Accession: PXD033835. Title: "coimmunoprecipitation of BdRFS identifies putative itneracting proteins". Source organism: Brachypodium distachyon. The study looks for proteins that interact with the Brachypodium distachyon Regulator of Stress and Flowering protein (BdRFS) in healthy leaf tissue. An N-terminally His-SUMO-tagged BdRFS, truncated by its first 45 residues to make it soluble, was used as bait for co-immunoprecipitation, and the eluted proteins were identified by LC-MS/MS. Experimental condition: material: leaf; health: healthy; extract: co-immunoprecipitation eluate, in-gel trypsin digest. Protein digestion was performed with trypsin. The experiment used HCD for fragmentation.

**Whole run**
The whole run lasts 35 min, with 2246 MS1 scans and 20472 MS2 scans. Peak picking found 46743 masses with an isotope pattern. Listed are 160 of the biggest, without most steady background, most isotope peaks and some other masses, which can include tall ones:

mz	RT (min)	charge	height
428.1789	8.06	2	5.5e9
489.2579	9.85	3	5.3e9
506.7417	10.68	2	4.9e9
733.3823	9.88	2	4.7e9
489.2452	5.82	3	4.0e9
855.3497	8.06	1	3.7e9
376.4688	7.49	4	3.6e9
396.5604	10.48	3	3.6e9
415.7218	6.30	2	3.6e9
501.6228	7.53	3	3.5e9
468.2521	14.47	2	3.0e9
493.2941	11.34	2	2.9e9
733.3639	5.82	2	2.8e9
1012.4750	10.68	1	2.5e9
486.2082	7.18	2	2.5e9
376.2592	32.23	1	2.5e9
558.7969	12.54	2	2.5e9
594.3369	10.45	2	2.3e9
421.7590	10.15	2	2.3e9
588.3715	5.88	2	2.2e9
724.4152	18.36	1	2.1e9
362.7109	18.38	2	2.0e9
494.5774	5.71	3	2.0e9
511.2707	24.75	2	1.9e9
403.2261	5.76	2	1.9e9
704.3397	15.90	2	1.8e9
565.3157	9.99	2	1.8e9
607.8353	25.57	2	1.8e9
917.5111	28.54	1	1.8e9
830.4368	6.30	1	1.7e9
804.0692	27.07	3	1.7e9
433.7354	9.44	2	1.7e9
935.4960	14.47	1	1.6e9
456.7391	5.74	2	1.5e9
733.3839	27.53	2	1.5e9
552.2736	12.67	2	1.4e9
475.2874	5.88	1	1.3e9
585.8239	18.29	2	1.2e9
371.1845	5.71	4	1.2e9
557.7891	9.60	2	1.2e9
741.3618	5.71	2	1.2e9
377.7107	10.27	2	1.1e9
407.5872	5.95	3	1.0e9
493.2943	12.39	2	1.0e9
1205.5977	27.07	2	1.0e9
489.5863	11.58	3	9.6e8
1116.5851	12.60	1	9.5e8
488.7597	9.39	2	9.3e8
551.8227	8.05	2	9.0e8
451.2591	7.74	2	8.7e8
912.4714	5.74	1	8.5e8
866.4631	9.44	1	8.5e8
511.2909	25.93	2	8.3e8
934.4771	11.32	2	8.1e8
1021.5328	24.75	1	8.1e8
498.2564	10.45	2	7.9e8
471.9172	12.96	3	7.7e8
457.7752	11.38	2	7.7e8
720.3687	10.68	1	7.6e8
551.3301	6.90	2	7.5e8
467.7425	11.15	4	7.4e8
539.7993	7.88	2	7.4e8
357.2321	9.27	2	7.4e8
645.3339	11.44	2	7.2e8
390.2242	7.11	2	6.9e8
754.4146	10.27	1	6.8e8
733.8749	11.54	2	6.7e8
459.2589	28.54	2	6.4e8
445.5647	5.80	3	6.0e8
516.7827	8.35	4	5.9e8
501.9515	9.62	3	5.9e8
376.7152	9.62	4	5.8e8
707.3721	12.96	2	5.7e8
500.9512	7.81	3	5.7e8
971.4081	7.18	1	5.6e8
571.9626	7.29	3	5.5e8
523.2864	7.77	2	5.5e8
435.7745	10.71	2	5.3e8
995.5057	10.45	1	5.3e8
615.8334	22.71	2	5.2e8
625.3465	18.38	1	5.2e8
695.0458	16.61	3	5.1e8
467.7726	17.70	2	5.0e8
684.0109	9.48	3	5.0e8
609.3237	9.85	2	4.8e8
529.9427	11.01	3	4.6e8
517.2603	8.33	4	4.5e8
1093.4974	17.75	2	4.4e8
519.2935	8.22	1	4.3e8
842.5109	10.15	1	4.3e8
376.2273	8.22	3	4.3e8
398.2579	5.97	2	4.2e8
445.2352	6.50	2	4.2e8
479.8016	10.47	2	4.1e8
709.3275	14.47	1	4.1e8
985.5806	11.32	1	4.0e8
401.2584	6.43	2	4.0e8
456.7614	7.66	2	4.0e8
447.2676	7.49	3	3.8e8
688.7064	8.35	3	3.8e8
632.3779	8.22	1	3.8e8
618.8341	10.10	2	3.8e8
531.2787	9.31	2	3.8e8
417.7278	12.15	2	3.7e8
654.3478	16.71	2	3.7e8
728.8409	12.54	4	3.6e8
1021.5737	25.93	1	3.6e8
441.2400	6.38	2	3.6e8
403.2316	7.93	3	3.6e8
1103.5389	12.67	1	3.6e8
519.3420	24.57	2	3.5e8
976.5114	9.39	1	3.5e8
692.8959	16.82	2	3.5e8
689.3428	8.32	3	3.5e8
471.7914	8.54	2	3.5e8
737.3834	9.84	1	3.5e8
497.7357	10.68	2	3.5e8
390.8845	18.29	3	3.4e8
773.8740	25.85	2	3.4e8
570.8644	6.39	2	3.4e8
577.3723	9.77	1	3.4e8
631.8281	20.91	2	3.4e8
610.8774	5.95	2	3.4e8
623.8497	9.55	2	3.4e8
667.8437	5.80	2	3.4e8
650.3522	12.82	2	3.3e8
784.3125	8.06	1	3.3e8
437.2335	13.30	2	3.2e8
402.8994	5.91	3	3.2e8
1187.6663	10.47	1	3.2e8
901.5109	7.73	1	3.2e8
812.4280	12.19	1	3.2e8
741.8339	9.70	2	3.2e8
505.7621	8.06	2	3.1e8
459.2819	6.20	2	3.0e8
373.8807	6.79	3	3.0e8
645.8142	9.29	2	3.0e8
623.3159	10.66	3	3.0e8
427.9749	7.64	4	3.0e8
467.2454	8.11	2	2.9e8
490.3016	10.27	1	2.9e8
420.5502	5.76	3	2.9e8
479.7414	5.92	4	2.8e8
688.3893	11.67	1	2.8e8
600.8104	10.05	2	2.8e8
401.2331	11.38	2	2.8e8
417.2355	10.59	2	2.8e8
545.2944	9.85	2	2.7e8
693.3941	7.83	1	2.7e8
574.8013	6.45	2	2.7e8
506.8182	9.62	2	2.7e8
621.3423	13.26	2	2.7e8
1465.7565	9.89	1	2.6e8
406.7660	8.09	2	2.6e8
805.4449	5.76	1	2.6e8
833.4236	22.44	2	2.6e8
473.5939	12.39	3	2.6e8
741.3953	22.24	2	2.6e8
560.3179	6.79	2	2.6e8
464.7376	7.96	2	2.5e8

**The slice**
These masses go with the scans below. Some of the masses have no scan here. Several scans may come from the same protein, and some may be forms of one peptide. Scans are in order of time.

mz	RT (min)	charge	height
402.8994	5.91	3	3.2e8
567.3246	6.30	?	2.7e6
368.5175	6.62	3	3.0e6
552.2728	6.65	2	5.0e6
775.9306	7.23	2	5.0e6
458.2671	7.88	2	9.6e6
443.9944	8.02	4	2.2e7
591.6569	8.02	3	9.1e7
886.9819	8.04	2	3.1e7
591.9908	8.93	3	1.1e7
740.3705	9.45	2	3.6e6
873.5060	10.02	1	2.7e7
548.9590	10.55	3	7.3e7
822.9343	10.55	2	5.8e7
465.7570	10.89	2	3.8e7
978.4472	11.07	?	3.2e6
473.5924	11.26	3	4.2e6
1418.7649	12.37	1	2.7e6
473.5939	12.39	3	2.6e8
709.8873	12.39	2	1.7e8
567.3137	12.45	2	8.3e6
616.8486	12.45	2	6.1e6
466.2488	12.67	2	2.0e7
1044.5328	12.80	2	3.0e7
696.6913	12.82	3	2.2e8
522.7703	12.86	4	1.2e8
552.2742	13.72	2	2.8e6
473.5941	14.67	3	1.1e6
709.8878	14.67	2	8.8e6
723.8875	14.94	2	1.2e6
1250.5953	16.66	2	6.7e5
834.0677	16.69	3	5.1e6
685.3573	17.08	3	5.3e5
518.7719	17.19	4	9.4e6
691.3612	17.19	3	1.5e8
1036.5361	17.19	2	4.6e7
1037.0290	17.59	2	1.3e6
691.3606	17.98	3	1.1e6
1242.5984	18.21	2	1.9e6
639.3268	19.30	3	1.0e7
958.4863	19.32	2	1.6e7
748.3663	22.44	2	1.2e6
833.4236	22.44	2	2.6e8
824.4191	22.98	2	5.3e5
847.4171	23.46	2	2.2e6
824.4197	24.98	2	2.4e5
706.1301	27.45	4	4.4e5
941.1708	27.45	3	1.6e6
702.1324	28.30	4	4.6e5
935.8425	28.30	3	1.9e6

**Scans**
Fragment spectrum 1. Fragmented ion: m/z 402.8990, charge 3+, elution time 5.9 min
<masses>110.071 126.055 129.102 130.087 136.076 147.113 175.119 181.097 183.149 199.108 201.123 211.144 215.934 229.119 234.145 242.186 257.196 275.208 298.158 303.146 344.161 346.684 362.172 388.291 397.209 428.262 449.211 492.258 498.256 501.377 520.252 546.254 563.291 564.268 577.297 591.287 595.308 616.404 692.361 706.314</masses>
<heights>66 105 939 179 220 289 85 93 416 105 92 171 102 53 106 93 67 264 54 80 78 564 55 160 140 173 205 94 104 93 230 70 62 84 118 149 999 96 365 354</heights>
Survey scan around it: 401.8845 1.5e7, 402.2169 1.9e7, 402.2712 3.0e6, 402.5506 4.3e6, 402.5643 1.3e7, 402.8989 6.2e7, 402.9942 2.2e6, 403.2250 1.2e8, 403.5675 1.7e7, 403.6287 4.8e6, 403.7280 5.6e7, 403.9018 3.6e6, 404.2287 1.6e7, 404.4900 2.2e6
Best match: YREAADLIKK (50%); else YREAADIIKK (50%)
What each peak is (first sequence):
y1-18: 129.102
b6: 706.314
y1: 147.113
y2: 275.208
b4: 520.252
immonium Y: 136.076
b3: 449.211
y1-17: 130.087
y3: 388.291
b5: 591.287
y5: 616.404
a4: 492.258
y4: 501.377
b2-17: 303.146
y2-18: 257.196
a5: 563.291

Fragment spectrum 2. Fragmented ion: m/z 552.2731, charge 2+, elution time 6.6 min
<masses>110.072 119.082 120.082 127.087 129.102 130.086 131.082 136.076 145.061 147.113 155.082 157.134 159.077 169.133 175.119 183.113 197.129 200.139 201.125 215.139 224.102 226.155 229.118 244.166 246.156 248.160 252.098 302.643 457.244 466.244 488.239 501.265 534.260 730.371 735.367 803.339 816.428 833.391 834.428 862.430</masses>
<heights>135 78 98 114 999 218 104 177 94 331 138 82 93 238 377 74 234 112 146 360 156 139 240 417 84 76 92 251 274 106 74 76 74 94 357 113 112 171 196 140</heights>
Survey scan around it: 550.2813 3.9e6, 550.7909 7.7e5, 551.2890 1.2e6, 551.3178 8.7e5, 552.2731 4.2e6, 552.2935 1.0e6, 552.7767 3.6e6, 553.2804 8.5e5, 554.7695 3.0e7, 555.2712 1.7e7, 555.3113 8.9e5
Best match: DGPVSFEQPK (99%)
What each peak is:
y1-18: 129.102
y2: 244.166
y6: 735.367
y1: 147.113
y8-18^2+: 457.244
y1-17: 130.086
y7: 834.428
y2-18: 226.155
y7-18: 816.428
y8^2+: 466.244
immonium F: 120.082
a2: 145.061
b3-18: 252.098
y4: 501.265

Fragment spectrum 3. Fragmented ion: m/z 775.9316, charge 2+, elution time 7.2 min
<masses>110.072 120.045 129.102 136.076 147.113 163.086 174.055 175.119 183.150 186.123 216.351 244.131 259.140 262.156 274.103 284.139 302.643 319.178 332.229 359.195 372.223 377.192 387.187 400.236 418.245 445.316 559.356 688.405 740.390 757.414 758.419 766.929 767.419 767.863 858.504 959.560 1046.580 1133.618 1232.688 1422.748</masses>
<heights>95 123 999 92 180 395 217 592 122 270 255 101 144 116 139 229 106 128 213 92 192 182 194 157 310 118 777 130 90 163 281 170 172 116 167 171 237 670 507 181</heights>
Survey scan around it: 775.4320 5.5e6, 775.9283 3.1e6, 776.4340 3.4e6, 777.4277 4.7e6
Best match: KW(+3.99)VSSTGIENIGKK (90%)
What each peak is:
y1-18: 129.102
y5: 559.356
y11: 1133.618
y12: 1232.688
b3: 418.245
int GK: 186.123
y10: 1046.580
y3: 332.229
y13: 1422.748
y1: 147.113
precursor-17^2+: 767.419
y9: 959.560
precursor-18^2+: 766.929
y8: 858.504
b3-18: 400.236
y6: 688.405
b2: 319.178
y4: 445.316
int STGI: 359.195

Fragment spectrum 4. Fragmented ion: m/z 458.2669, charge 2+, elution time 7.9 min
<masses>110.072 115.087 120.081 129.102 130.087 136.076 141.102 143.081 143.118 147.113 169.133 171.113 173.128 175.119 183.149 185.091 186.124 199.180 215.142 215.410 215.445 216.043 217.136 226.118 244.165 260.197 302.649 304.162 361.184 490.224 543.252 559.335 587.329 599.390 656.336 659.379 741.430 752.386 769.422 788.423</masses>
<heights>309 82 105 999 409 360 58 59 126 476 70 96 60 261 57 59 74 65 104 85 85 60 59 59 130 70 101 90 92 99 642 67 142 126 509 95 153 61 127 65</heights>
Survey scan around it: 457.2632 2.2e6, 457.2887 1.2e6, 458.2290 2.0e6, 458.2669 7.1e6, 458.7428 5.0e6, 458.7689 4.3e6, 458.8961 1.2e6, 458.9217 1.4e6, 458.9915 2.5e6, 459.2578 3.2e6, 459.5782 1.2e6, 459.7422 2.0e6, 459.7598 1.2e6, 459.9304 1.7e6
Best match: REAADLIK (50%); else REAADIIK (50%)
What each peak is (first sequence):
y1-18: 129.102
b5: 543.252
b6: 656.336
y1: 147.113
y1-17: 130.087
a7: 741.430
b7: 769.422
y2: 260.197
b7-17: 752.386

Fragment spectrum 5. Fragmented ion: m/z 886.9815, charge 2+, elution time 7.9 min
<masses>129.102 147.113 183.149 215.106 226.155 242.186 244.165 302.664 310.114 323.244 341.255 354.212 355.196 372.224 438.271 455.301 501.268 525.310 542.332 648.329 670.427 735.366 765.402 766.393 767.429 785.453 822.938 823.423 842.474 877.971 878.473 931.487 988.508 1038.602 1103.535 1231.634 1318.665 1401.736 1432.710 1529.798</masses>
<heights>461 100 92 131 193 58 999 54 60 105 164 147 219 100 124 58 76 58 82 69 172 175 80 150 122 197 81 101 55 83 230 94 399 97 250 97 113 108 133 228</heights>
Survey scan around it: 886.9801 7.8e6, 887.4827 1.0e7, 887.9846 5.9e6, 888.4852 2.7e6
Relative to scan 2, the neutral mass is about 669.42 Da heavier. Recurring here: that scan's y1, y2, y4 and y6.
Best match: KLVNSKDGPVSFEQPK (99%)
What each peak is:
y2: 244.165
y1-18: 129.102
y9: 988.508
y10: 1103.535
precursor-17^2+: 878.473
b14: 1529.798
y3-17: 355.196
b7: 785.453
y2-18: 226.155
y6: 735.366
b6: 670.427
b3: 341.255
y14^2+: 766.393
y3-18: 354.212
y13: 1432.710
b4-17: 438.271
y12: 1318.665
b13: 1401.736
b3-18: 323.244
y3: 372.224
y1: 147.113
b10: 1038.602
y11: 1231.634
y8: 931.487
precursor-18^2+: 877.971
b5: 542.332
y15^2+: 822.938
b14^2+: 765.402
y4: 501.268
y5: 648.329
b4: 455.301
b2: 242.186
b8: 842.474

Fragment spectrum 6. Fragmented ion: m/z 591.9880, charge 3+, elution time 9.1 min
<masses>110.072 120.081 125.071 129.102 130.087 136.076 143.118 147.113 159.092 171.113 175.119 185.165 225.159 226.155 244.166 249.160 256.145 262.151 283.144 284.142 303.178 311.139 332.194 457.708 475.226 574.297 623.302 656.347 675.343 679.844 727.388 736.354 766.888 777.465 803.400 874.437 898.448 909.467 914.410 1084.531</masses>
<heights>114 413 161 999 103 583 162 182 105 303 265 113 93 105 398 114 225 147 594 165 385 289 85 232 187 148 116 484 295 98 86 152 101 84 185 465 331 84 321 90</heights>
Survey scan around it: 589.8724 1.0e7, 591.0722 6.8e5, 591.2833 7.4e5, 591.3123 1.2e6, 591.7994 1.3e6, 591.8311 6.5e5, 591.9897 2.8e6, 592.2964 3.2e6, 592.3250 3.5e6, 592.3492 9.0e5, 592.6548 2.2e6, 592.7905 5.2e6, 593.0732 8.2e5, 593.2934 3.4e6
Relative to scan 5, this peptide measures about 0.99 Da heavier. Recurring here: scan 5's y1 and y2. Shifted by that mass, divided by the ion's charge: scan 5's y6 to 736.354, y14^2+ to 766.888.
Best match: KLVNSKDGPVSFEQ(+0.98)PK (85%)
What each peak is:
y1-18: 129.102
immonium F: 120.081
y2: 244.166
y1: 147.113
y6: 736.354
y2-18: 226.155
y1-17: 130.087
y14^2+: 766.888
b2-17: 225.159

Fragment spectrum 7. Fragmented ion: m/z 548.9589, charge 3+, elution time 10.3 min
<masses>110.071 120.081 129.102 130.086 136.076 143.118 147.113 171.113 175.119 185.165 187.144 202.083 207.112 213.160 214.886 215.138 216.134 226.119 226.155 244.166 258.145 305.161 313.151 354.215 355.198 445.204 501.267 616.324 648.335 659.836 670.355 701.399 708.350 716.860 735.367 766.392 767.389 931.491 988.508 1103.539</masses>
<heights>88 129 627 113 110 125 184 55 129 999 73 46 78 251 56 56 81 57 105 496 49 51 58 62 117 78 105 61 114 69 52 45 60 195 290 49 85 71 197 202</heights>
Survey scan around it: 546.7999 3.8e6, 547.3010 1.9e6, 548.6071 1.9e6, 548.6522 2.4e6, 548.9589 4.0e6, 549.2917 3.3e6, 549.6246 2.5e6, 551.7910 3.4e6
Compared with scan 5, the neutral mass is about 128.09 Da lighter. Recurring here: scan 5's y2, y4, y5, y6, y8, y9, y10 and y14^2+. Shifted by that mass: that scan's b3 to 213.160 (b2 here).
Best match: LVNSKDGPVSFEQPK (99%)
What each peak is:
a2: 185.165
y1-18: 129.102
y2: 244.166
y6: 735.367
b2: 213.160
y10: 1103.539
y9: 988.508
y13^2+: 716.860
y1: 147.113
immonium F: 120.081
y3-17: 355.198
y5: 648.335
y1-17: 130.086
y2-18: 226.155
y4: 501.267
int SK: 216.134
int NSKD: 445.204
y8: 931.491
y12^2+: 659.836
y3-18: 354.215
y11^2+: 616.324
y13-17^2+: 708.350
int QP: 226.119
y14^2+: 766.392
int NS: 202.083

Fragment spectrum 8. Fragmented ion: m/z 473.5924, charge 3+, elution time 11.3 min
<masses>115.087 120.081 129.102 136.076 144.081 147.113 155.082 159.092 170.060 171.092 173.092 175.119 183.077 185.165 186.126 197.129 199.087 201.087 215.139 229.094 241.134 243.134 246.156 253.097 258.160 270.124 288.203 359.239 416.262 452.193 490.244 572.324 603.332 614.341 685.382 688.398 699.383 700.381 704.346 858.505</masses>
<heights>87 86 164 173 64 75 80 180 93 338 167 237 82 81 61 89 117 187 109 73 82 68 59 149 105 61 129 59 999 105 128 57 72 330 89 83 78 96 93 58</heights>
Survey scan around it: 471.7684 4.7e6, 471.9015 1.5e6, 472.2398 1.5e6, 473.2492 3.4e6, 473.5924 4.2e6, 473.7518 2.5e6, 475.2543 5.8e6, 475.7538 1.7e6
Relative to scan 3, this peptide measures about 132.09 Da lighter. The peaks in common include scan 3's y1, y6 and y8.
Best match: WVSSTGIENIGKK (90%)
What each peak is:
immonium W: 159.092
y1-18: 129.102
a2: 258.160
y6: 688.398
y1: 147.113
y8: 858.505

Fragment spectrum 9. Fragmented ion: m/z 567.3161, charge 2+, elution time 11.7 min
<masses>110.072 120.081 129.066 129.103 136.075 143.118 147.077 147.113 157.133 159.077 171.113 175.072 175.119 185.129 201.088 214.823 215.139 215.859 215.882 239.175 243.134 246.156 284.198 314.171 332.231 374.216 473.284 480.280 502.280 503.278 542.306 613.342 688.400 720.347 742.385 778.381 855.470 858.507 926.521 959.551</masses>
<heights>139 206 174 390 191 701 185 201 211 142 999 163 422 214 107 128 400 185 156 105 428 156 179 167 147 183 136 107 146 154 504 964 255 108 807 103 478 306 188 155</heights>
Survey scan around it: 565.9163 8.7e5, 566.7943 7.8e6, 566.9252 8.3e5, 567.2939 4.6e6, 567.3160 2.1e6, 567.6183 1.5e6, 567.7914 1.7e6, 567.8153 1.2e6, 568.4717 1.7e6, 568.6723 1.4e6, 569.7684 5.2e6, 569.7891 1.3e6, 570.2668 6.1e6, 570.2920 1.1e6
Against scan 8, this peptide measures about 285.14 Da lighter. Shared peaks include that scan's y1, y6 and y8.
Best match: SSTGIENIGKK (80%)
What each peak is:
y1-18: 129.103
y8: 858.507
y6: 688.400
y1: 147.113
a2: 147.077
b2: 175.072
y9: 959.551
y3: 332.231
y9^2+: 480.280

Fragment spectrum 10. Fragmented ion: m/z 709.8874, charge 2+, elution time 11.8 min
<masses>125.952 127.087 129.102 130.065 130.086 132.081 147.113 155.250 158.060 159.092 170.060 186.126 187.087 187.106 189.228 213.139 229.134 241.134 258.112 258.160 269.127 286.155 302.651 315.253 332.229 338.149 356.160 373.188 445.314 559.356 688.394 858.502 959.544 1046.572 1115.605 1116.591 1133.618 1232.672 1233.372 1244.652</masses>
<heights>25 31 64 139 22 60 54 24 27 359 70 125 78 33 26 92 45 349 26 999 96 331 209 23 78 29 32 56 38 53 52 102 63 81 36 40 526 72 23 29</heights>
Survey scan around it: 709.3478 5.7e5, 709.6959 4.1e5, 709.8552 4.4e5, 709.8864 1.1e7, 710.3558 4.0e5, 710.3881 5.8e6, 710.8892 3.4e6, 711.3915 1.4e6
Same neutral mass as scan 8, in a different charge state. The peaks in common include that scan's y1, y6 and y8.
Best match: WVSSTGIENIGKK (99%)
What each peak is:
a2: 258.160
y11: 1133.618
immonium W: 159.092
b2: 286.155
y8: 858.502
y10: 1046.572
y3: 332.229
y12: 1232.672
y1-18: 129.102
y9: 959.544
b3: 373.188
y1: 147.113
y5: 559.356
y6: 688.394
y11-17: 1116.591
y4: 445.314
y11-18: 1115.605
int VS: 187.106
y1-17: 130.086

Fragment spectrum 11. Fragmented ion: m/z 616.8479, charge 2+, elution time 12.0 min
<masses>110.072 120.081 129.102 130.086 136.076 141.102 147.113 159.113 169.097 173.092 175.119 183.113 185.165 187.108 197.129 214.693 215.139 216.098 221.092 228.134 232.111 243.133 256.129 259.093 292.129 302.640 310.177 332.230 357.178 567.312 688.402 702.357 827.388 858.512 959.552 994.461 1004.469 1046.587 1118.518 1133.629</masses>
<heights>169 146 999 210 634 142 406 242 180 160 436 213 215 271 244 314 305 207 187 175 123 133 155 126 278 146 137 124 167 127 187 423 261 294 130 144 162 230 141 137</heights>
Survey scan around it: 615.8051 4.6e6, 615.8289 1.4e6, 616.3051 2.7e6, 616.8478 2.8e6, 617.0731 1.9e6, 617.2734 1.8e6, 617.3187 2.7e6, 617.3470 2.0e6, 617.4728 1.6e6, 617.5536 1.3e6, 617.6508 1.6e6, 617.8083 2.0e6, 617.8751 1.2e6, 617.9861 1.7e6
Relative to scan 8, the neutral mass is about 186.07 Da lighter. Shared peaks include that scan's y1, y6 and y8.
Best match: VSSTGIENIGKK (99%)
What each peak is:
y1-18: 129.102
y1: 147.113
y8: 858.512
b2: 187.108
a2: 159.113
y10: 1046.587
y1-17: 130.086
y6: 688.402
b2-18: 169.097
b4-18: 357.178
b3-18: 256.129
y11: 1133.629
y9: 959.552
y11^2+: 567.312
y3: 332.230

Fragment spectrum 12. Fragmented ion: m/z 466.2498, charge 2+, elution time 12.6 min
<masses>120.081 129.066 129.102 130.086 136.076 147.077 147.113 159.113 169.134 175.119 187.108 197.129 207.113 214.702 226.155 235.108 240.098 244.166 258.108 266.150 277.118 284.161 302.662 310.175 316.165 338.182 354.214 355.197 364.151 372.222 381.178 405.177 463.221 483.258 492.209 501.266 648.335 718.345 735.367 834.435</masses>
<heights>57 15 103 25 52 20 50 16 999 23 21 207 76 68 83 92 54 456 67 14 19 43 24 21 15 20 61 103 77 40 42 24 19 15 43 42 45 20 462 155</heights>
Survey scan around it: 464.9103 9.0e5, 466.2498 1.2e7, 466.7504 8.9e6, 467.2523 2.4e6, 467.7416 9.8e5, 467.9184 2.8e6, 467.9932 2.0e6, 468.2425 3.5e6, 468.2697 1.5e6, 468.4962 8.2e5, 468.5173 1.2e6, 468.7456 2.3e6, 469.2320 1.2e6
Compared with scan 2, the neutral mass is about 172.05 Da lighter. Recurring here: scan 2's y1, y2, y4, y6 and y7.
Best match: PVSFEQPK (99%)
What each peak is:
a2: 169.134
y6: 735.367
y2: 244.166
b2: 197.129
y7: 834.435
y1-18: 129.102
y3-17: 355.197
int SF: 235.108
y2-18: 226.155
int SFE: 364.151
int SF-28: 207.113
int EQ: 258.108
y3-18: 354.214
immonium F: 120.081
int EQ-18: 240.098
y1: 147.113
y5: 648.335
b3: 284.161
int SFEQ: 492.209
y4: 501.266
y3: 372.222
y1-17: 130.086
int FEQ: 405.177
int VS: 187.108
y6-17: 718.345
int FE: 277.118
int VSFE: 463.221
int VS-28: 159.113
y4-18: 483.258
b3-18: 266.150

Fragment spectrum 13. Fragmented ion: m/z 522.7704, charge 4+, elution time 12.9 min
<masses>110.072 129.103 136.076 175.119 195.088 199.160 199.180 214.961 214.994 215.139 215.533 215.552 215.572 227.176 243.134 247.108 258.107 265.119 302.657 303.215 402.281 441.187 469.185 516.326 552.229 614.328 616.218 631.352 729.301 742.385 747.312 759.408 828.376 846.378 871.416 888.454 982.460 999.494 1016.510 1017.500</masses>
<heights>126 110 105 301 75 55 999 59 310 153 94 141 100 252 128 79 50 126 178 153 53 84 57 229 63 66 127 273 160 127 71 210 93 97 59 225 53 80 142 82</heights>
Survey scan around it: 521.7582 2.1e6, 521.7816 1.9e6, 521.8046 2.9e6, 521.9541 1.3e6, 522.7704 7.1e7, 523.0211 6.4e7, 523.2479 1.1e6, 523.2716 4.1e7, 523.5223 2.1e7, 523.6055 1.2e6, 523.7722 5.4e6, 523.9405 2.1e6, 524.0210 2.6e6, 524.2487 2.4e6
Best match: LLEYGHM(+15.99)LVQEQDNVKR (99%)
What each peak is:
a2: 199.180
y1: 175.119
y5: 631.352
b2: 227.176
y4: 516.326
y7: 888.454
y6: 759.408
y2: 303.215
int LE-28: 215.139
y8: 1016.510
int LE: 243.134
y6-17: 742.385
immonium H: 110.072
immonium Y: 136.076
y8-17: 999.494
int GH: 195.088
y5-17: 614.328
y7-17: 871.416
y3: 402.281
int QE: 258.107

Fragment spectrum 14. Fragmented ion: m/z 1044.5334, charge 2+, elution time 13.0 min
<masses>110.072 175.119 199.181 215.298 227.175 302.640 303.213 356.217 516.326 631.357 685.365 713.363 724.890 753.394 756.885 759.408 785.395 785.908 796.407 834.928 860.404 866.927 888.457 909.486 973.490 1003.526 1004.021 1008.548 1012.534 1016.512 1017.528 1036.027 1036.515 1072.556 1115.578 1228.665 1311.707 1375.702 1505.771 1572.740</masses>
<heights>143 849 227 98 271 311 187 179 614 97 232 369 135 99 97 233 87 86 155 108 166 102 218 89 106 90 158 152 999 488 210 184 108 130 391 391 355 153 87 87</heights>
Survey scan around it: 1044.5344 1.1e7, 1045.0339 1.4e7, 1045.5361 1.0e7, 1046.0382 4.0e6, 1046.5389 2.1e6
The same neutral mass as scan 13, at another charge and at about the same time. The peaks in common include that scan's b2, y1, y2, y4, y5, y6, y7 and y8.
Best match: LLEYGHM(+15.99)LVQEQDNVKR (99%)
What each peak is:
precursor-64^2+: 1012.534
y1: 175.119
y4: 516.326
y8: 1016.512
y10: 1228.665
y9: 1115.578
b6: 713.363
y11-64: 1311.707
b2: 227.175
y6: 759.408
a6: 685.365
a2: 199.181
y7: 888.457
y2: 303.213
precursor-17^2+: 1036.027
b3: 356.217
b7: 860.404
y11: 1375.702
b9-64: 1008.548
immonium H: 110.072
y12-64^2+: 724.890
b9: 1072.556
y14-64^2+: 834.928
b8: 973.490
y14^2+: 866.927
y13-64^2+: 753.394
y12^2+: 756.885
y5: 631.357
b8-64: 909.486
b13: 1572.740
y13^2+: 785.395

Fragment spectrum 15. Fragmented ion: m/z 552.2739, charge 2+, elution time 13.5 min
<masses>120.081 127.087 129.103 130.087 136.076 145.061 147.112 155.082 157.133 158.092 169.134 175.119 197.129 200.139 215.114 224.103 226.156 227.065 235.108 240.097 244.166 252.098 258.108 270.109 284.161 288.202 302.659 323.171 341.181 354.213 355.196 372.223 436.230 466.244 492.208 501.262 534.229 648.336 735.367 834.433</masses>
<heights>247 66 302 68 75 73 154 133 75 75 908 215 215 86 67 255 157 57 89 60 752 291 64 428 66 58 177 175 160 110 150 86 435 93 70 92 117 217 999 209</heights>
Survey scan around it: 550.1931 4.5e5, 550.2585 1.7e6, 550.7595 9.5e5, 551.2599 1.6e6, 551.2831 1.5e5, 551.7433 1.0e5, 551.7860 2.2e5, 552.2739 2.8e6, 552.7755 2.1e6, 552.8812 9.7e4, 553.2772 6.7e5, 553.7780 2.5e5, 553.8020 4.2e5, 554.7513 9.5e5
Same precursor as scan 2, but 7 min later. Recurring here: that scan's y1, y2, y4, y6, y7 and y8^2+.
Best match: DGPVSFEQPK (99%)
What each peak is:
y6: 735.367
int PV-28: 169.134
y2: 244.166
b3: 270.109
y1-18: 129.103
b3-18: 252.098
immonium F: 120.081
y5: 648.336
int PV: 197.129
y7: 834.433
int GPVS: 341.181
y2-18: 226.156
y1: 147.112
y3-17: 355.196
int GP: 155.082
y3-18: 354.213
y8^2+: 466.244
y4: 501.262
int SF: 235.108
y3: 372.223
a2: 145.061
int SFEQ: 492.208
y1-17: 130.087
int PVS: 284.161
int GP-28: 127.087
int EQ: 258.108
int EQ-18: 240.097

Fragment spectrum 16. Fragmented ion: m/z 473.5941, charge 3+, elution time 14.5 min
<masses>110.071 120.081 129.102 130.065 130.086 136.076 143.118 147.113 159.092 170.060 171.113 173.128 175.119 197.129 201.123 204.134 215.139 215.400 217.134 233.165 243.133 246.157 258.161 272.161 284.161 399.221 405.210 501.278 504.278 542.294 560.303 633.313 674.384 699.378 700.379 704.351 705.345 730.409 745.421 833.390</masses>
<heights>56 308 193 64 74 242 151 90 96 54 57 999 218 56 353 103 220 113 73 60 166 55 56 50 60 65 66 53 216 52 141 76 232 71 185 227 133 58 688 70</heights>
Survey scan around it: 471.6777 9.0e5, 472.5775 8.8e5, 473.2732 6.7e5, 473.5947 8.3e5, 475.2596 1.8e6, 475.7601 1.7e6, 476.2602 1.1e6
Best match: KWVSSTGIENIGK (90%)
What each peak is:
y1-18: 129.102
y5: 560.303
y2: 204.134
immonium W: 159.092
y1: 147.113
y1-17: 130.086
y7: 730.409
b4: 501.278
y5-18: 542.294

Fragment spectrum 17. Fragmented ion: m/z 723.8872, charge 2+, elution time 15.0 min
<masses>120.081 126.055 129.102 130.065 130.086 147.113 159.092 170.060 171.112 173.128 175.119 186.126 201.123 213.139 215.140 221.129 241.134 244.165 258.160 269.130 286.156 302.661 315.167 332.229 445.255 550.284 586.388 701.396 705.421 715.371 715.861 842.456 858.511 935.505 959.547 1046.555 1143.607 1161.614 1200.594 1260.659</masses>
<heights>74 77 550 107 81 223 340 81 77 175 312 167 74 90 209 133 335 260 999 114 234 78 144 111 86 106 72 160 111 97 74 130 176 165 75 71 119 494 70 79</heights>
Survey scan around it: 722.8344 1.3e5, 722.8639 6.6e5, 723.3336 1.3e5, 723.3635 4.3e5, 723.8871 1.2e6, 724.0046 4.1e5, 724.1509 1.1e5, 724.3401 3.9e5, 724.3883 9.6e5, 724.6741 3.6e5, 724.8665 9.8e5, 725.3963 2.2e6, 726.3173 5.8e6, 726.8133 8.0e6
Best match: WVSS(+27.99)TGIENIGKK (45%); else WVS(+27.99)STGIENIGKK (40%)
What each peak is (first sequence):
a2: 258.160
y1-18: 129.102
y11: 1161.614
immonium W: 159.092
b2: 286.156
y1: 147.113
y8: 858.511
int GK: 186.126
y11-18: 1143.607
y3: 332.229
precursor-17^2+: 715.371
y1-17: 130.086
int GI: 171.112
y9: 959.547

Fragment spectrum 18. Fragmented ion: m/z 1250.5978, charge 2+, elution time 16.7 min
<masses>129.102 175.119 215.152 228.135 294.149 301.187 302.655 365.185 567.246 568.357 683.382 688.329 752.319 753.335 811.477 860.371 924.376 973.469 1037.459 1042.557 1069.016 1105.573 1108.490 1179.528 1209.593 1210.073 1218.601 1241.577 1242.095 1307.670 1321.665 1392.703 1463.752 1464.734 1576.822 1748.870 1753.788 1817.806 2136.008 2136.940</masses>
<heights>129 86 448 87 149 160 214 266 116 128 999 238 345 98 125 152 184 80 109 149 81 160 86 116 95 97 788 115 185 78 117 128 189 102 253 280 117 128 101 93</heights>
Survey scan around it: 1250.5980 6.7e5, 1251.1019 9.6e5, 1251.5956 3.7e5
Best match: RVQLADKYMSEAALGDANSDAM(+15.99)K (99%)
What each peak is:
b6: 683.382
precursor-64^2+: 1218.601
y7: 752.319
b16: 1748.870
y3: 365.185
b14: 1576.822
b12-17^2+: 688.329
b13: 1463.752
precursor-17^2+: 1242.095
y9: 924.376
y3-64: 301.187
b9: 1105.573
y9-64: 860.371
y2: 294.149
y1-18: 129.102
y17: 1817.806
b5: 568.357
b12: 1392.703
b7: 811.477
b11: 1321.665
y5: 567.246
y12: 1179.528
precursor-18^2+: 1241.577
y10: 1037.459
b20: 2136.008
int VQ: 228.135
y11: 1108.490

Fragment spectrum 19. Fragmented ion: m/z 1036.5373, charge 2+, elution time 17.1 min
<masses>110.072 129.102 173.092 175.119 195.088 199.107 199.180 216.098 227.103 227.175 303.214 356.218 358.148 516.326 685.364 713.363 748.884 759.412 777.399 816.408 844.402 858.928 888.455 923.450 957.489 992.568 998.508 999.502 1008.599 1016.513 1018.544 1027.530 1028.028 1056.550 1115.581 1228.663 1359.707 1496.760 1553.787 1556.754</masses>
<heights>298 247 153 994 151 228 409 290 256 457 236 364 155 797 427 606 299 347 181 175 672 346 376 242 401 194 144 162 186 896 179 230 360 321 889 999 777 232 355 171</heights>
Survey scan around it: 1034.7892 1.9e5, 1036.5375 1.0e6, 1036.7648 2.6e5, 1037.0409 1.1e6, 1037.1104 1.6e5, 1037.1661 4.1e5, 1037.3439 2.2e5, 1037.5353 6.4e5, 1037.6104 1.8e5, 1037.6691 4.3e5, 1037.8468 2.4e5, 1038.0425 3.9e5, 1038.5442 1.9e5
Relative to scan 14, this peptide measures about 15.99 Da lighter. Recurring here: scan 14's y1, y2, y4, y6, y7, y8, y9 and y10. Shifted by that mass: that scan's b7 to 844.402, b8 to 957.489, b9 to 1056.550, b13 to 1556.754, y11 to 1359.707.
Best match: LLEYGHMLVQEQDNVKR (99%)
What each peak is:
y10: 1228.663
y1: 175.119
y8: 1016.513
y9: 1115.581
y4: 516.326
y11: 1359.707
b7: 844.402
b6: 713.363
b2: 227.175
a6: 685.364
a2: 199.180
b8: 957.489
y7: 888.455
b3: 356.218
precursor-17^2+: 1028.028
y13: 1553.787
y6: 759.412
y14^2+: 858.928
b9: 1056.550
y12^2+: 748.884
immonium H: 110.072
y15^2+: 923.450
y2: 303.214
y12: 1496.760
precursor-18^2+: 1027.530
y13^2+: 777.399
a7: 816.408
b13: 1556.754
int GH: 195.088
y8-18: 998.508

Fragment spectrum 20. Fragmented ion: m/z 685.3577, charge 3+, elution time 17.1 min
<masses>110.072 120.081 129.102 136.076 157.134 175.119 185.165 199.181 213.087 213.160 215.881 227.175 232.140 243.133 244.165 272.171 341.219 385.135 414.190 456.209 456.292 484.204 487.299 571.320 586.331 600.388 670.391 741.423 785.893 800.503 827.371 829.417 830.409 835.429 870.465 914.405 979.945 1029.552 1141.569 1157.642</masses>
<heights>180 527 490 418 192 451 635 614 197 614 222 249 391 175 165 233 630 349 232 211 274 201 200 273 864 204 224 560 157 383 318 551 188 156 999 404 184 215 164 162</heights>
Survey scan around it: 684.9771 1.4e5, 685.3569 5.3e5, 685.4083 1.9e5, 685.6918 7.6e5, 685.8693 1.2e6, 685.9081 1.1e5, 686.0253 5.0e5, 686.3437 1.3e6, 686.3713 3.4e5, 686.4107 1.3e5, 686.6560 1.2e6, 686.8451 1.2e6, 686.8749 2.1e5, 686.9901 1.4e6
Best match: no reliable match

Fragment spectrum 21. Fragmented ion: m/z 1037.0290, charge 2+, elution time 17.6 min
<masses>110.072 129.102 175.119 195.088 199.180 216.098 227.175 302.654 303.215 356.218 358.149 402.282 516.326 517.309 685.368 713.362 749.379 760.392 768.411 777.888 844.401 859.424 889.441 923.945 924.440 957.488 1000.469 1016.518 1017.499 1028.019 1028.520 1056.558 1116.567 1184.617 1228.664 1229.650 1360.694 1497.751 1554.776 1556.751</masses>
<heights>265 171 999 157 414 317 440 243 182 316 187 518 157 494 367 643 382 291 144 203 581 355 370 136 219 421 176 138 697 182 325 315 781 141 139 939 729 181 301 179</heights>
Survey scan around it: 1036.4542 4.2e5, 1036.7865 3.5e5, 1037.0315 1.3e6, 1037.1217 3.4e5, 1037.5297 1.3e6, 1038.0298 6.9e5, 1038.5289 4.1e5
Relative to scan 19, this peptide measures about 0.98 Da heavier. Recurring here: that scan's b3, b6, b7, b8, b9, b13, y1 and y2. Moved by the same mass: scan 19's y4 to 517.309, y6 to 760.392, y7 to 889.441, y8 to 1017.499, y9 to 1116.567.
Best match: LLEYGHMLVQEQDN(+0.98)VKR (95%)
What each peak is:
y1: 175.119
y10: 1229.650
y9: 1116.567
y11: 1360.694
y8: 1017.499
b6: 713.362
b7: 844.401
y3: 402.282
y4: 517.309
b2: 227.175
b8: 957.488
a2: 199.180
y12^2+: 749.379
y7: 889.441
a6: 685.368
y14^2+: 859.424
precursor-17^2+: 1028.520
b3: 356.218
b9: 1056.558
y13: 1554.776
y6: 760.392
immonium H: 110.072
y15^2+ isotope: 924.440
y13^2+: 777.888
int YGH: 358.149
y2: 303.215
precursor-18^2+: 1028.019
y12: 1497.751
b13: 1556.751
y8-17: 1000.469
int GH: 195.088
b10: 1184.617
y15^2+: 923.945

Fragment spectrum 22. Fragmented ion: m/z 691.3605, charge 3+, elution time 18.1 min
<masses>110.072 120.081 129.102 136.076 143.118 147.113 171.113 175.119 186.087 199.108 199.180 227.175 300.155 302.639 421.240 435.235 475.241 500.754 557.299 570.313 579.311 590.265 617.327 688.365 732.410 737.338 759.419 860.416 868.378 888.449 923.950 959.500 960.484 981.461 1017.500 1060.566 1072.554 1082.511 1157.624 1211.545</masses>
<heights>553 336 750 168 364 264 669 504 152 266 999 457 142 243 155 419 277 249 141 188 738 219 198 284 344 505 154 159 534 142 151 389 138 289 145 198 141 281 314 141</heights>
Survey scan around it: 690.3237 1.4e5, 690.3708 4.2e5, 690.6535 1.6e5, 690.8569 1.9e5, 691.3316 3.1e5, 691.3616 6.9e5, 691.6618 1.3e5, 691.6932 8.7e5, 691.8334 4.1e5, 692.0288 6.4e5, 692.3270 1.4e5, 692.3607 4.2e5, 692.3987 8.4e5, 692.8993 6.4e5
The same neutral mass as scan 19, in a different charge state. The peaks in common include scan 19's b2, y1, y6 and y7.
Best match: LLEYGHMLVQEQDNVKR (90%)
What each peak is:
a2: 199.180
immonium H: 110.072
y1: 175.119
b2: 227.175
immonium Y: 136.076
y6: 759.419
y7: 888.449

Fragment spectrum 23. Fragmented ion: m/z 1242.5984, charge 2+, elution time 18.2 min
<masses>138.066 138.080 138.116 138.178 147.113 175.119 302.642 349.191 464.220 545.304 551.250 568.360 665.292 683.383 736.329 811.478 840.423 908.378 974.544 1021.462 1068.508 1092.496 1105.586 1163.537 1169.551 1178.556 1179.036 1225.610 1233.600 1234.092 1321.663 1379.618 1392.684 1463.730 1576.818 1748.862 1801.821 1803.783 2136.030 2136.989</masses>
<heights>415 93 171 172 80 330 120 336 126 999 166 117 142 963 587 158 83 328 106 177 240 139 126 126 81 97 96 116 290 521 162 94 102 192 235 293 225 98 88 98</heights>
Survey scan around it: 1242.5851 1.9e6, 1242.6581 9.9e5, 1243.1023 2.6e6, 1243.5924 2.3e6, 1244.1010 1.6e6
Relative to scan 18, this peptide measures about 16.00 Da lighter. Shared peaks include that scan's b6, b7, b9, b11, b12, b13, b14 and b16. Moved by the same mass: scan 18's y3 to 349.191, y5 to 551.250, y7 to 736.329, y9 to 908.378, y10 to 1021.462.
Best match: RVQLADKYMSEAALGDANSDAMK (99%)
What each peak is:
b6: 683.383
y7: 736.329
precursor-17^2+: 1234.092
y3: 349.191
y9: 908.378
b16: 1748.862
precursor-18^2+: 1233.600
b20^2+: 1068.508
b14: 1576.818
y17: 1801.821
b13: 1463.730
y10: 1021.462
y5: 551.250
b11: 1321.663
b7: 811.478
y6: 665.292
y11: 1092.496
b9: 1105.586
y4: 464.220
y12: 1163.537
b5: 568.360
b8: 974.544
b12: 1392.684
y14: 1379.618
b22^2+: 1169.551
y1: 147.113

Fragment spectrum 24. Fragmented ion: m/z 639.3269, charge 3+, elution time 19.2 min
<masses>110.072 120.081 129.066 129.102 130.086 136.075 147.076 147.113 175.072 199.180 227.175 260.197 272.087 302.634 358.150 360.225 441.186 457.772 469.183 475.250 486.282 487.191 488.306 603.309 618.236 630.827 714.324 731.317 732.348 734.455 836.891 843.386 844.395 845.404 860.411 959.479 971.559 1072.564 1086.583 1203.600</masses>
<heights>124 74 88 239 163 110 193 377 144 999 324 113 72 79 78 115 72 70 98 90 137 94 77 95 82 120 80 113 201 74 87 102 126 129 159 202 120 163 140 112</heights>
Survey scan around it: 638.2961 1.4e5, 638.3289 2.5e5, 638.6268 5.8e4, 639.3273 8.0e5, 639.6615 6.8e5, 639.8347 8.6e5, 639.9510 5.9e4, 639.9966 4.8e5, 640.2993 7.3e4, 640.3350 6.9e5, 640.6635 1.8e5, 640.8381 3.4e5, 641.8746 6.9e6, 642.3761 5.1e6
Relative to scan 22, the neutral mass is about 156.10 Da lighter. Shared peaks include scan 22's b2. Moved by the same mass: scan 22's y6 to 603.309 (y5 here), y7 to 732.348 (y6 here).
Best match: LLEYGHMLVQEQDNVK (99%)
What each peak is:
a2: 199.180
y1: 147.113
b2: 227.175
y1-18: 129.102
y8: 959.479
y6: 732.348
y9: 1072.564
y1-17: 130.086
y7: 860.411
y14^2+: 845.404
b7: 844.395
immonium H: 110.072
y3: 360.225
y10: 1203.600
immonium Y: 136.075
y7-17: 843.386
y5: 603.309
int EYGH: 487.191
y4: 475.250
y14-17^2+: 836.891
int YGH: 358.150

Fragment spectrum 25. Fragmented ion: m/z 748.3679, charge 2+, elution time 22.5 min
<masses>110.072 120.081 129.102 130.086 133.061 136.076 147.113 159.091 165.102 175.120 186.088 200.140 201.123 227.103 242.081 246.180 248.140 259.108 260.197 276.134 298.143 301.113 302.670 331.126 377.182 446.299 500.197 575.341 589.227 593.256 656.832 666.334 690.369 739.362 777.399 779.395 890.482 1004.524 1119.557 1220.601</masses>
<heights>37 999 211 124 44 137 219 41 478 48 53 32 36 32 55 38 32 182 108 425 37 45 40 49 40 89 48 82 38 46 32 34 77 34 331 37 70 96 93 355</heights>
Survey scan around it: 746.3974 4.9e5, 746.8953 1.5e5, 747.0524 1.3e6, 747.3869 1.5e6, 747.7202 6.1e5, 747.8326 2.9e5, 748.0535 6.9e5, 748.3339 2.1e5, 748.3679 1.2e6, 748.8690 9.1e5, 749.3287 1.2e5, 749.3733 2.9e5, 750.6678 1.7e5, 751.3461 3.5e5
Best match: FQTDNISDESVIK (99%)
What each peak is:
immonium F: 120.081
b2: 276.134
y11: 1220.601
y7: 777.399
y1: 147.113
y1-18: 129.102
b2-17: 259.108
y1-17: 130.086
y2: 260.197
y9: 1004.524
y10: 1119.557
y4: 446.299
y5: 575.341
y6: 690.369
y8: 890.482
int TDN: 331.126
b3: 377.182
b5-17: 589.227
int IS: 201.123
precursor-18^2+: 739.362
a2: 248.140

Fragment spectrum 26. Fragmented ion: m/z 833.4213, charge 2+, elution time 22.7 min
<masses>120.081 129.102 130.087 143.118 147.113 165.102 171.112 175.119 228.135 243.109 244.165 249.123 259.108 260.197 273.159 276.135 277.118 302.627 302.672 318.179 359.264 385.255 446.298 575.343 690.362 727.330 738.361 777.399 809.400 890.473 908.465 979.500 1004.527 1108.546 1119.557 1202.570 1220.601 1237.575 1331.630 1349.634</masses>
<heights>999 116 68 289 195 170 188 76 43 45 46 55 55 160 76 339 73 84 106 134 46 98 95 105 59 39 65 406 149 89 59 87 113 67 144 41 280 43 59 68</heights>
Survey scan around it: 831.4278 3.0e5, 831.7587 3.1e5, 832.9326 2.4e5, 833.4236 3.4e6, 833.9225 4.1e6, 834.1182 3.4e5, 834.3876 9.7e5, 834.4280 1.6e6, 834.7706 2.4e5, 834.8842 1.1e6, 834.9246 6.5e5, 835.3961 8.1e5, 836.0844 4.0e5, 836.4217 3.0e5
Compared with scan 25, this peptide measures about 170.11 Da heavier. The two peak together, so the shorter may have broken off the longer in the ion source. The peaks in common include that scan's y4, y5, y6, y7, y8, y9, y10 and y11.
Best match: GIFQTDNISDESVIK (99%)
What each peak is:
immonium F: 120.081
y7: 777.399
int FQ: 276.135
a2: 143.118
y11: 1220.601
y1: 147.113
b2: 171.112
y2: 260.197
y10: 1119.557
b3: 318.179
y1-18: 129.102
y9: 1004.527
y5: 575.343
y4: 446.298
y8: 890.473
y1-17: 130.087
y12-17: 1331.630
y6: 690.362
y3: 359.264
int NI: 228.135
y11-18: 1202.570
Apparently also in the isolation window: TSNQEEAVAFMEGVR, charge 2, m/z 834.39; its peaks: y1 175.119, y6 738.361, y7 809.400, y8 908.465, y9 979.500, y10 1108.546

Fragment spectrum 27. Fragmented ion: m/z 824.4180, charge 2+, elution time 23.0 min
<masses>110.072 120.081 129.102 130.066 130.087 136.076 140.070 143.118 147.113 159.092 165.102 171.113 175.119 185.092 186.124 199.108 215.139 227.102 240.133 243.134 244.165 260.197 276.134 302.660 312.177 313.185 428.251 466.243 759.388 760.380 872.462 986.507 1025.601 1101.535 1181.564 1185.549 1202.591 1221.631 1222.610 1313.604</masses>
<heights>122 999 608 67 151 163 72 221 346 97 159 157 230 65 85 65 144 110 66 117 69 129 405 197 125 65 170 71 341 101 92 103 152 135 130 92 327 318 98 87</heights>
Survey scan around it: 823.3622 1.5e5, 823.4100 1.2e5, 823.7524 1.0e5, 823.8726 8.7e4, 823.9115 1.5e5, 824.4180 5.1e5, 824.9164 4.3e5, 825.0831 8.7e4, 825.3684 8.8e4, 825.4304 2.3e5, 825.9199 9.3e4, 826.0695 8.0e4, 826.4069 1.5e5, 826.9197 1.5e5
Best match: GIFQTDNISD(-18.01)ESVIK (25%); else GIFQTDNIS(-18.01)DESVIK (25%); else GIFQTDNISDES(-18.01)VIK (25%); else GIFQTDNISDE(-18.01)SVIK (10%)
What each peak is (first sequence):
immonium F: 120.081
y1-18: 129.102
int FQ: 276.134
y1: 147.113
y7: 759.388
y11: 1202.591
a2: 143.118
b2: 171.113
y1-17: 130.087
y10: 1101.535
y2: 260.197
y9: 986.507
y8: 872.462
y11-17: 1185.549

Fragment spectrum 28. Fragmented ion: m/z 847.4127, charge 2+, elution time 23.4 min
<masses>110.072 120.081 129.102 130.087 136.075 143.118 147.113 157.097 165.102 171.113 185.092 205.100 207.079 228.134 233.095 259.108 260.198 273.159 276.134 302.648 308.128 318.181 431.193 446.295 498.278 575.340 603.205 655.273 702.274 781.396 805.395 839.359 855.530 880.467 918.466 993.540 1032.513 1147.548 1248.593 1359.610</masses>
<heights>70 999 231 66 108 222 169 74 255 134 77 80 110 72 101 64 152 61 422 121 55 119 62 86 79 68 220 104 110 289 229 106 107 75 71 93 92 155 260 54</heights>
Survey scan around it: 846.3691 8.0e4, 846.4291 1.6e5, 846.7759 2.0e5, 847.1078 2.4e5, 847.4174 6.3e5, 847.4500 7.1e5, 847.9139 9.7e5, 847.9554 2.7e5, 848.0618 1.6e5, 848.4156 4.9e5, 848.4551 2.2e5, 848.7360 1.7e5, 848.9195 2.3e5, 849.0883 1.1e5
Against scan 26, this peptide measures about 27.98 Da heavier. Shared peaks include that scan's b2, b3, y1, y2, y4 and y5. Shifted by that mass: that scan's y7 to 805.395, y9 to 1032.513, y10 to 1147.548, y11 to 1248.593.
Best match: GIFQTDNIS(+27.99)DESVIK (85%)
What each peak is:
immonium F: 120.081
int FQ: 276.134
y11: 1248.593
y1-18: 129.102
y7: 805.395
a2: 143.118
y1: 147.113
y10: 1147.548
y2: 260.198
b2: 171.113
b3: 318.181
y9: 1032.513
y4: 446.295
int NI: 228.134
y5: 575.340
y1-17: 130.087

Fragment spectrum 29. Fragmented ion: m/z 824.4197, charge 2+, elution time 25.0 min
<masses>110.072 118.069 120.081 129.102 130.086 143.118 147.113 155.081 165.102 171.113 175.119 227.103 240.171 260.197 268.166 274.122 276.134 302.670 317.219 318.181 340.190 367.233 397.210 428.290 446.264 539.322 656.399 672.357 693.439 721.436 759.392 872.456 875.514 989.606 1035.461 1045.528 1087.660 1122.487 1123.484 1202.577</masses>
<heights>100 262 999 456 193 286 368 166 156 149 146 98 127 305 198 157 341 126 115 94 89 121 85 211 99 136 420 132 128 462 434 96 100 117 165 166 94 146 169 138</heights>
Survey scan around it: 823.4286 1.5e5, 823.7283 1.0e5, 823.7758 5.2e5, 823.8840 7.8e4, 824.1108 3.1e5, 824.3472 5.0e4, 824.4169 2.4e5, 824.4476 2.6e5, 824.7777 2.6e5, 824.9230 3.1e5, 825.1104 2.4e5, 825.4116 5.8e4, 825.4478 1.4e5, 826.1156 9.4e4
Against scan 26, this peptide measures about 18.00 Da lighter. Recurring here: scan 26's b2, b3, y1 and y2. Shifted by that mass: scan 26's y4 to 428.290, y6 to 672.357, y7 to 759.392.
Best match: GIFQTDNISDES(-18.01)VIK (85%)
What each peak is:
immonium F: 120.081
y1-18: 129.102
y7: 759.392
y1: 147.113
int FQ: 276.134
y2: 260.197
a2: 143.118
y4: 428.290
y1-17: 130.086
b2: 171.113
y5-18: 539.322
y6: 672.357
b3: 318.181

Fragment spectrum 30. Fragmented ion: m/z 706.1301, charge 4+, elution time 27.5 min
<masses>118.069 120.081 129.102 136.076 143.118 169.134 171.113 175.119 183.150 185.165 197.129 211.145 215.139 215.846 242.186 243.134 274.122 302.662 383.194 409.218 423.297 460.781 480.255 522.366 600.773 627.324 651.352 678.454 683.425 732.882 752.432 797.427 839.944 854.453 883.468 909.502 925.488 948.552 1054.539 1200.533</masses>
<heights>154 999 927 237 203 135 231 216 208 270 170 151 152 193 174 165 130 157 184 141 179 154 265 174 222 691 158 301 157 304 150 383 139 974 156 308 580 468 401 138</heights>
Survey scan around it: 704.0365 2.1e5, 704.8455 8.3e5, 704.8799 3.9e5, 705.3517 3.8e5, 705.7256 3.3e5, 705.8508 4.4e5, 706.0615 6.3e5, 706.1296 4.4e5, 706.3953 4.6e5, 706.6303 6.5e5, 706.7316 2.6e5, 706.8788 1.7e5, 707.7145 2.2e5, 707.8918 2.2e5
Best match: VPIIVTGNDFSTLYAPLIRDGRM(+15.99)EK (90%)
What each peak is:
immonium F: 120.081
y1-18: 129.102
b9: 909.502
y12^2+: 732.882
immonium Y: 136.076
b4: 423.297
b5: 522.366
b2: 197.129
y11^2+: 651.352
y15^2+: 883.468
y14^2+: 839.944
a2: 169.134

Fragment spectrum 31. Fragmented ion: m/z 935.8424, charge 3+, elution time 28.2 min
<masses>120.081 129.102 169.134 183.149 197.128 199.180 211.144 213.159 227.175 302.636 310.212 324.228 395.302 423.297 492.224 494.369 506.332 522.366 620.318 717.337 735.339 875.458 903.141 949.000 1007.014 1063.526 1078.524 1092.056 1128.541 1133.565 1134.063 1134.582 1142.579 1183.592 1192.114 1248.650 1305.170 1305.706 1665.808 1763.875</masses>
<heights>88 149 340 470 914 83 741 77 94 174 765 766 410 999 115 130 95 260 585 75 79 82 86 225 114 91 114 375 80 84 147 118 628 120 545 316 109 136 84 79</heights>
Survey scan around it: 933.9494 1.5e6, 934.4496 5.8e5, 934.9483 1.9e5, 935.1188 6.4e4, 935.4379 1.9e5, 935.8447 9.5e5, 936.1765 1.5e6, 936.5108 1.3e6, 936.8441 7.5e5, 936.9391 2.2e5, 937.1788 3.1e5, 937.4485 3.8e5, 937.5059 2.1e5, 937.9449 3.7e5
Against scan 30, the neutral mass is about 15.99 Da lighter. Recurring here: scan 30's b2, b4 and b5. Shifted by that mass, divided by the ion's charge: that scan's y15^2+ to 875.458.
Best match: VPIIVTGNDFSTLYAPLIRDGRMEK (90%)
What each peak is:
b4: 423.297
b2: 197.128
int PII: 324.228
b3: 310.212
int PI: 211.144
y20^2+: 1142.579
y5: 620.318
y21^2+: 1192.114
int PI-28: 183.149
a4: 395.302
y19^2+: 1092.056
a2: 169.134
y22^2+: 1248.650
b5: 522.366
y16^2+: 949.000
y1-18: 129.102
y20-17^2+: 1134.063
a5: 494.369
y21-17^2+: 1183.592
y23^2+: 1305.170
int II: 227.175
y18^2+: 1063.526
immonium F: 120.081
y20-18^2+: 1133.565
int II-28: 199.180
y15^2+: 875.458
y6: 735.339
int IV: 213.159
y6-18: 717.337

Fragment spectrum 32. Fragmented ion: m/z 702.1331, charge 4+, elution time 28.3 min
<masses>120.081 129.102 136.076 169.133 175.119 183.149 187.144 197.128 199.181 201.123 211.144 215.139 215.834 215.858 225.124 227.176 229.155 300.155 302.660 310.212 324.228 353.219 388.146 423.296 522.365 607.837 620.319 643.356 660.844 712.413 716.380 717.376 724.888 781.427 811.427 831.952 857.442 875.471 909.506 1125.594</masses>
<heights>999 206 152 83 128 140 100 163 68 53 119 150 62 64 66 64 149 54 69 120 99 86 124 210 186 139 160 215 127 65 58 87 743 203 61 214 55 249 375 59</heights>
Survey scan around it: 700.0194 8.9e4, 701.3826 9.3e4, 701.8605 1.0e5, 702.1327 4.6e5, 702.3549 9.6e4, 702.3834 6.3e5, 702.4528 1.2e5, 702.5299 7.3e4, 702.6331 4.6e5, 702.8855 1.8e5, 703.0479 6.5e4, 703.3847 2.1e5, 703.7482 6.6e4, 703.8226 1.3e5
Same neutral mass as scan 31, in a different charge state and at about the same time. Shared peaks include that scan's b2, b3, b4, b5, y5 and y15^2+.
Best match: VPIIVTGNDFSTLYAPLIRDGRMEK (99%)
What each peak is:
immonium F: 120.081
y12^2+: 724.888
b9: 909.506
y15^2+: 875.471
y11^2+: 643.356
y14^2+: 831.952
b4: 423.296
y1-18: 129.102
y13^2+: 781.427
b5: 522.365
b2: 197.128
y5: 620.319
immonium Y: 136.076
int TL: 215.139
int PI-28: 183.149
y10^2+: 607.837
int TGND: 388.146
b3: 310.212
int PI: 211.144
int TL-28: 187.144
int PII: 324.228
a2: 169.133
int II-28: 199.181
int II: 227.176
b11-18: 1125.594
y12-17^2+: 716.380
int VT: 201.123

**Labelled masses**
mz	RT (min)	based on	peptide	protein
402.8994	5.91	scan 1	YREAADLIKK (I or L uncertain)	Ribulose bisphosphate carboxylase/oxygenase activase, chloroplastic (I1IJ15)
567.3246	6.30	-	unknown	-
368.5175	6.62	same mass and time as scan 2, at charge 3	DGPVSFEQPK	Ribulose bisphosphate carboxylase/oxygenase activase, chloroplastic (I1IJ15)
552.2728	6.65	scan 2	DGPVSFEQPK	Ribulose bisphosphate carboxylase/oxygenase activase, chloroplastic (I1IJ15)
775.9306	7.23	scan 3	KW(+3.99)VSSTGIENIGKK	Ribulose bisphosphate carboxylase/oxygenase activase, chloroplastic (I1IJ15)
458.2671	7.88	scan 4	REAADLIK (I or L uncertain)	Ribulose bisphosphate carboxylase/oxygenase activase, chloroplastic (I1IJ15)
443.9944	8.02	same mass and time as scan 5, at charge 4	KLVNSKDGPVSFEQPK	Ribulose bisphosphate carboxylase/oxygenase activase, chloroplastic (I1IJ15)
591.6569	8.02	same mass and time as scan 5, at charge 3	KLVNSKDGPVSFEQPK	Ribulose bisphosphate carboxylase/oxygenase activase, chloroplastic (I1IJ15)
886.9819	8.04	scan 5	KLVNSKDGPVSFEQPK	Ribulose bisphosphate carboxylase/oxygenase activase, chloroplastic (I1IJ15)
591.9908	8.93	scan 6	KLVNSKDGPVSFEQ(+0.98)PK	Ribulose bisphosphate carboxylase/oxygenase activase, chloroplastic (I1IJ15)
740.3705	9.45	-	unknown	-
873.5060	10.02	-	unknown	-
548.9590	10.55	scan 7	LVNSKDGPVSFEQPK	Ribulose bisphosphate carboxylase/oxygenase activase, chloroplastic (I1IJ15)
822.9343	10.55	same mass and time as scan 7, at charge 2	LVNSKDGPVSFEQPK	Ribulose bisphosphate carboxylase/oxygenase activase, chloroplastic (I1IJ15)
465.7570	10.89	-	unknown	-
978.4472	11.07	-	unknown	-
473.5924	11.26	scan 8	WVSSTGIENIGKK	Ribulose bisphosphate carboxylase/oxygenase activase, chloroplastic (I1IJ15)
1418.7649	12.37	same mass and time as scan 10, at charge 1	WVSSTGIENIGKK	Ribulose bisphosphate carboxylase/oxygenase activase, chloroplastic (I1IJ15)
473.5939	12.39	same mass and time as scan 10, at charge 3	WVSSTGIENIGKK	Ribulose bisphosphate carboxylase/oxygenase activase, chloroplastic (I1IJ15)
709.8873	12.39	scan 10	WVSSTGIENIGKK	Ribulose bisphosphate carboxylase/oxygenase activase, chloroplastic (I1IJ15)
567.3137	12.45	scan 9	SSTGIENIGKK (uncertain)	Ribulose bisphosphate carboxylase/oxygenase activase, chloroplastic (I1IJ15), if the peptide is right
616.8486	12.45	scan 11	VSSTGIENIGKK	Ribulose bisphosphate carboxylase/oxygenase activase, chloroplastic (I1IJ15)
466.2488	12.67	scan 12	PVSFEQPK	Ribulose bisphosphate carboxylase/oxygenase activase, chloroplastic (I1IJ15)
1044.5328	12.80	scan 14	LLEYGHM(+15.99)LVQEQDNVKR	Ribulose bisphosphate carboxylase/oxygenase activase, chloroplastic (I1IJ15)
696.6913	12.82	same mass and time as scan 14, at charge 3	LLEYGHM(+15.99)LVQEQDNVKR	Ribulose bisphosphate carboxylase/oxygenase activase, chloroplastic (I1IJ15)
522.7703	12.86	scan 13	LLEYGHM(+15.99)LVQEQDNVKR	Ribulose bisphosphate carboxylase/oxygenase activase, chloroplastic (I1IJ15)
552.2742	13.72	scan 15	DGPVSFEQPK	Ribulose bisphosphate carboxylase/oxygenase activase, chloroplastic (I1IJ15)
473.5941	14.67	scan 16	KWVSSTGIENIGK	Ribulose bisphosphate carboxylase/oxygenase activase, chloroplastic (I1IJ15)
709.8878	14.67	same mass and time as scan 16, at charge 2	KWVSSTGIENIGK	Ribulose bisphosphate carboxylase/oxygenase activase, chloroplastic (I1IJ15)
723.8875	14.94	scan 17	WVSS(+27.99)TGIENIGKK (site uncertain)	Ribulose bisphosphate carboxylase/oxygenase activase, chloroplastic (I1IJ15)
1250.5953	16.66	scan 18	RVQLADKYMSEAALGDANSDAM(+15.99)K	Ribulose bisphosphate carboxylase/oxygenase activase, chloroplastic (I1IJ15)
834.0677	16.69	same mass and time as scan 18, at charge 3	RVQLADKYMSEAALGDANSDAM(+15.99)K	Ribulose bisphosphate carboxylase/oxygenase activase, chloroplastic (I1IJ15)
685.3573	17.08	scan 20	unknown	-
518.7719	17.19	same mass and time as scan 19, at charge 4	LLEYGHMLVQEQDNVKR	Ribulose bisphosphate carboxylase/oxygenase activase, chloroplastic (I1IJ15)
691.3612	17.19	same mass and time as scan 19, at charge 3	LLEYGHMLVQEQDNVKR	Ribulose bisphosphate carboxylase/oxygenase activase, chloroplastic (I1IJ15)
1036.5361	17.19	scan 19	LLEYGHMLVQEQDNVKR	Ribulose bisphosphate carboxylase/oxygenase activase, chloroplastic (I1IJ15)
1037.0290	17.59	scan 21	LLEYGHMLVQEQDN(+0.98)VKR	Ribulose bisphosphate carboxylase/oxygenase activase, chloroplastic (I1IJ15)
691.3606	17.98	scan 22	LLEYGHMLVQEQDNVKR	Ribulose bisphosphate carboxylase/oxygenase activase, chloroplastic (I1IJ15)
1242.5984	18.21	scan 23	RVQLADKYMSEAALGDANSDAMK	Ribulose bisphosphate carboxylase/oxygenase activase, chloroplastic (I1IJ15)
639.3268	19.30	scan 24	LLEYGHMLVQEQDNVK	Ribulose bisphosphate carboxylase/oxygenase activase, chloroplastic (I1IJ15)
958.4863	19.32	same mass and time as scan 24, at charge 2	LLEYGHMLVQEQDNVK	Ribulose bisphosphate carboxylase/oxygenase activase, chloroplastic (I1IJ15)
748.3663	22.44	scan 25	FQTDNISDESVIK	Ribulose bisphosphate carboxylase/oxygenase activase, chloroplastic (I1IJ15)
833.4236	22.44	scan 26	GIFQTDNISDESVIK	Ribulose bisphosphate carboxylase/oxygenase activase, chloroplastic (I1IJ15)
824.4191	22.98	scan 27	GIFQTDNISD(-18.01)ESVIK (site uncertain)	Ribulose bisphosphate carboxylase/oxygenase activase, chloroplastic (I1IJ15)
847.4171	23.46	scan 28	GIFQTDNIS(+27.99)DESVIK	Ribulose bisphosphate carboxylase/oxygenase activase, chloroplastic (I1IJ15)
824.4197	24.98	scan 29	GIFQTDNISDES(-18.01)VIK	Ribulose bisphosphate carboxylase/oxygenase activase, chloroplastic (I1IJ15)
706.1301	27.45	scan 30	VPIIVTGNDFSTLYAPLIRDGRM(+15.99)EK	Ribulose bisphosphate carboxylase/oxygenase activase, chloroplastic (I1IJ15)
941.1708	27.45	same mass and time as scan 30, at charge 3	VPIIVTGNDFSTLYAPLIRDGRM(+15.99)EK	Ribulose bisphosphate carboxylase/oxygenase activase, chloroplastic (I1IJ15)
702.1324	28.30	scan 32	VPIIVTGNDFSTLYAPLIRDGRMEK	Ribulose bisphosphate carboxylase/oxygenase activase, chloroplastic (I1IJ15)
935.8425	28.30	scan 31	VPIIVTGNDFSTLYAPLIRDGRMEK	Ribulose bisphosphate carboxylase/oxygenase activase, chloroplastic (I1IJ15)

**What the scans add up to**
- Scans 1, 2, 3, 4, 5, 6, 7, 8, 10, 11, 12, 13, 14, 15, 16, 17, 18, 19, 21, 22, 23, 24, 25, 26, 27, 28, 29, 30, 31 and 32: 16 peptides of Ribulose bisphosphate carboxylase/oxygenase activase, chloroplastic (LOC100836073, I1IJ15). These scans cover residues 201-210, 269-293, 309-323, 350-378 and 384-422 of its 465 residues. Scan 9 may belong here too.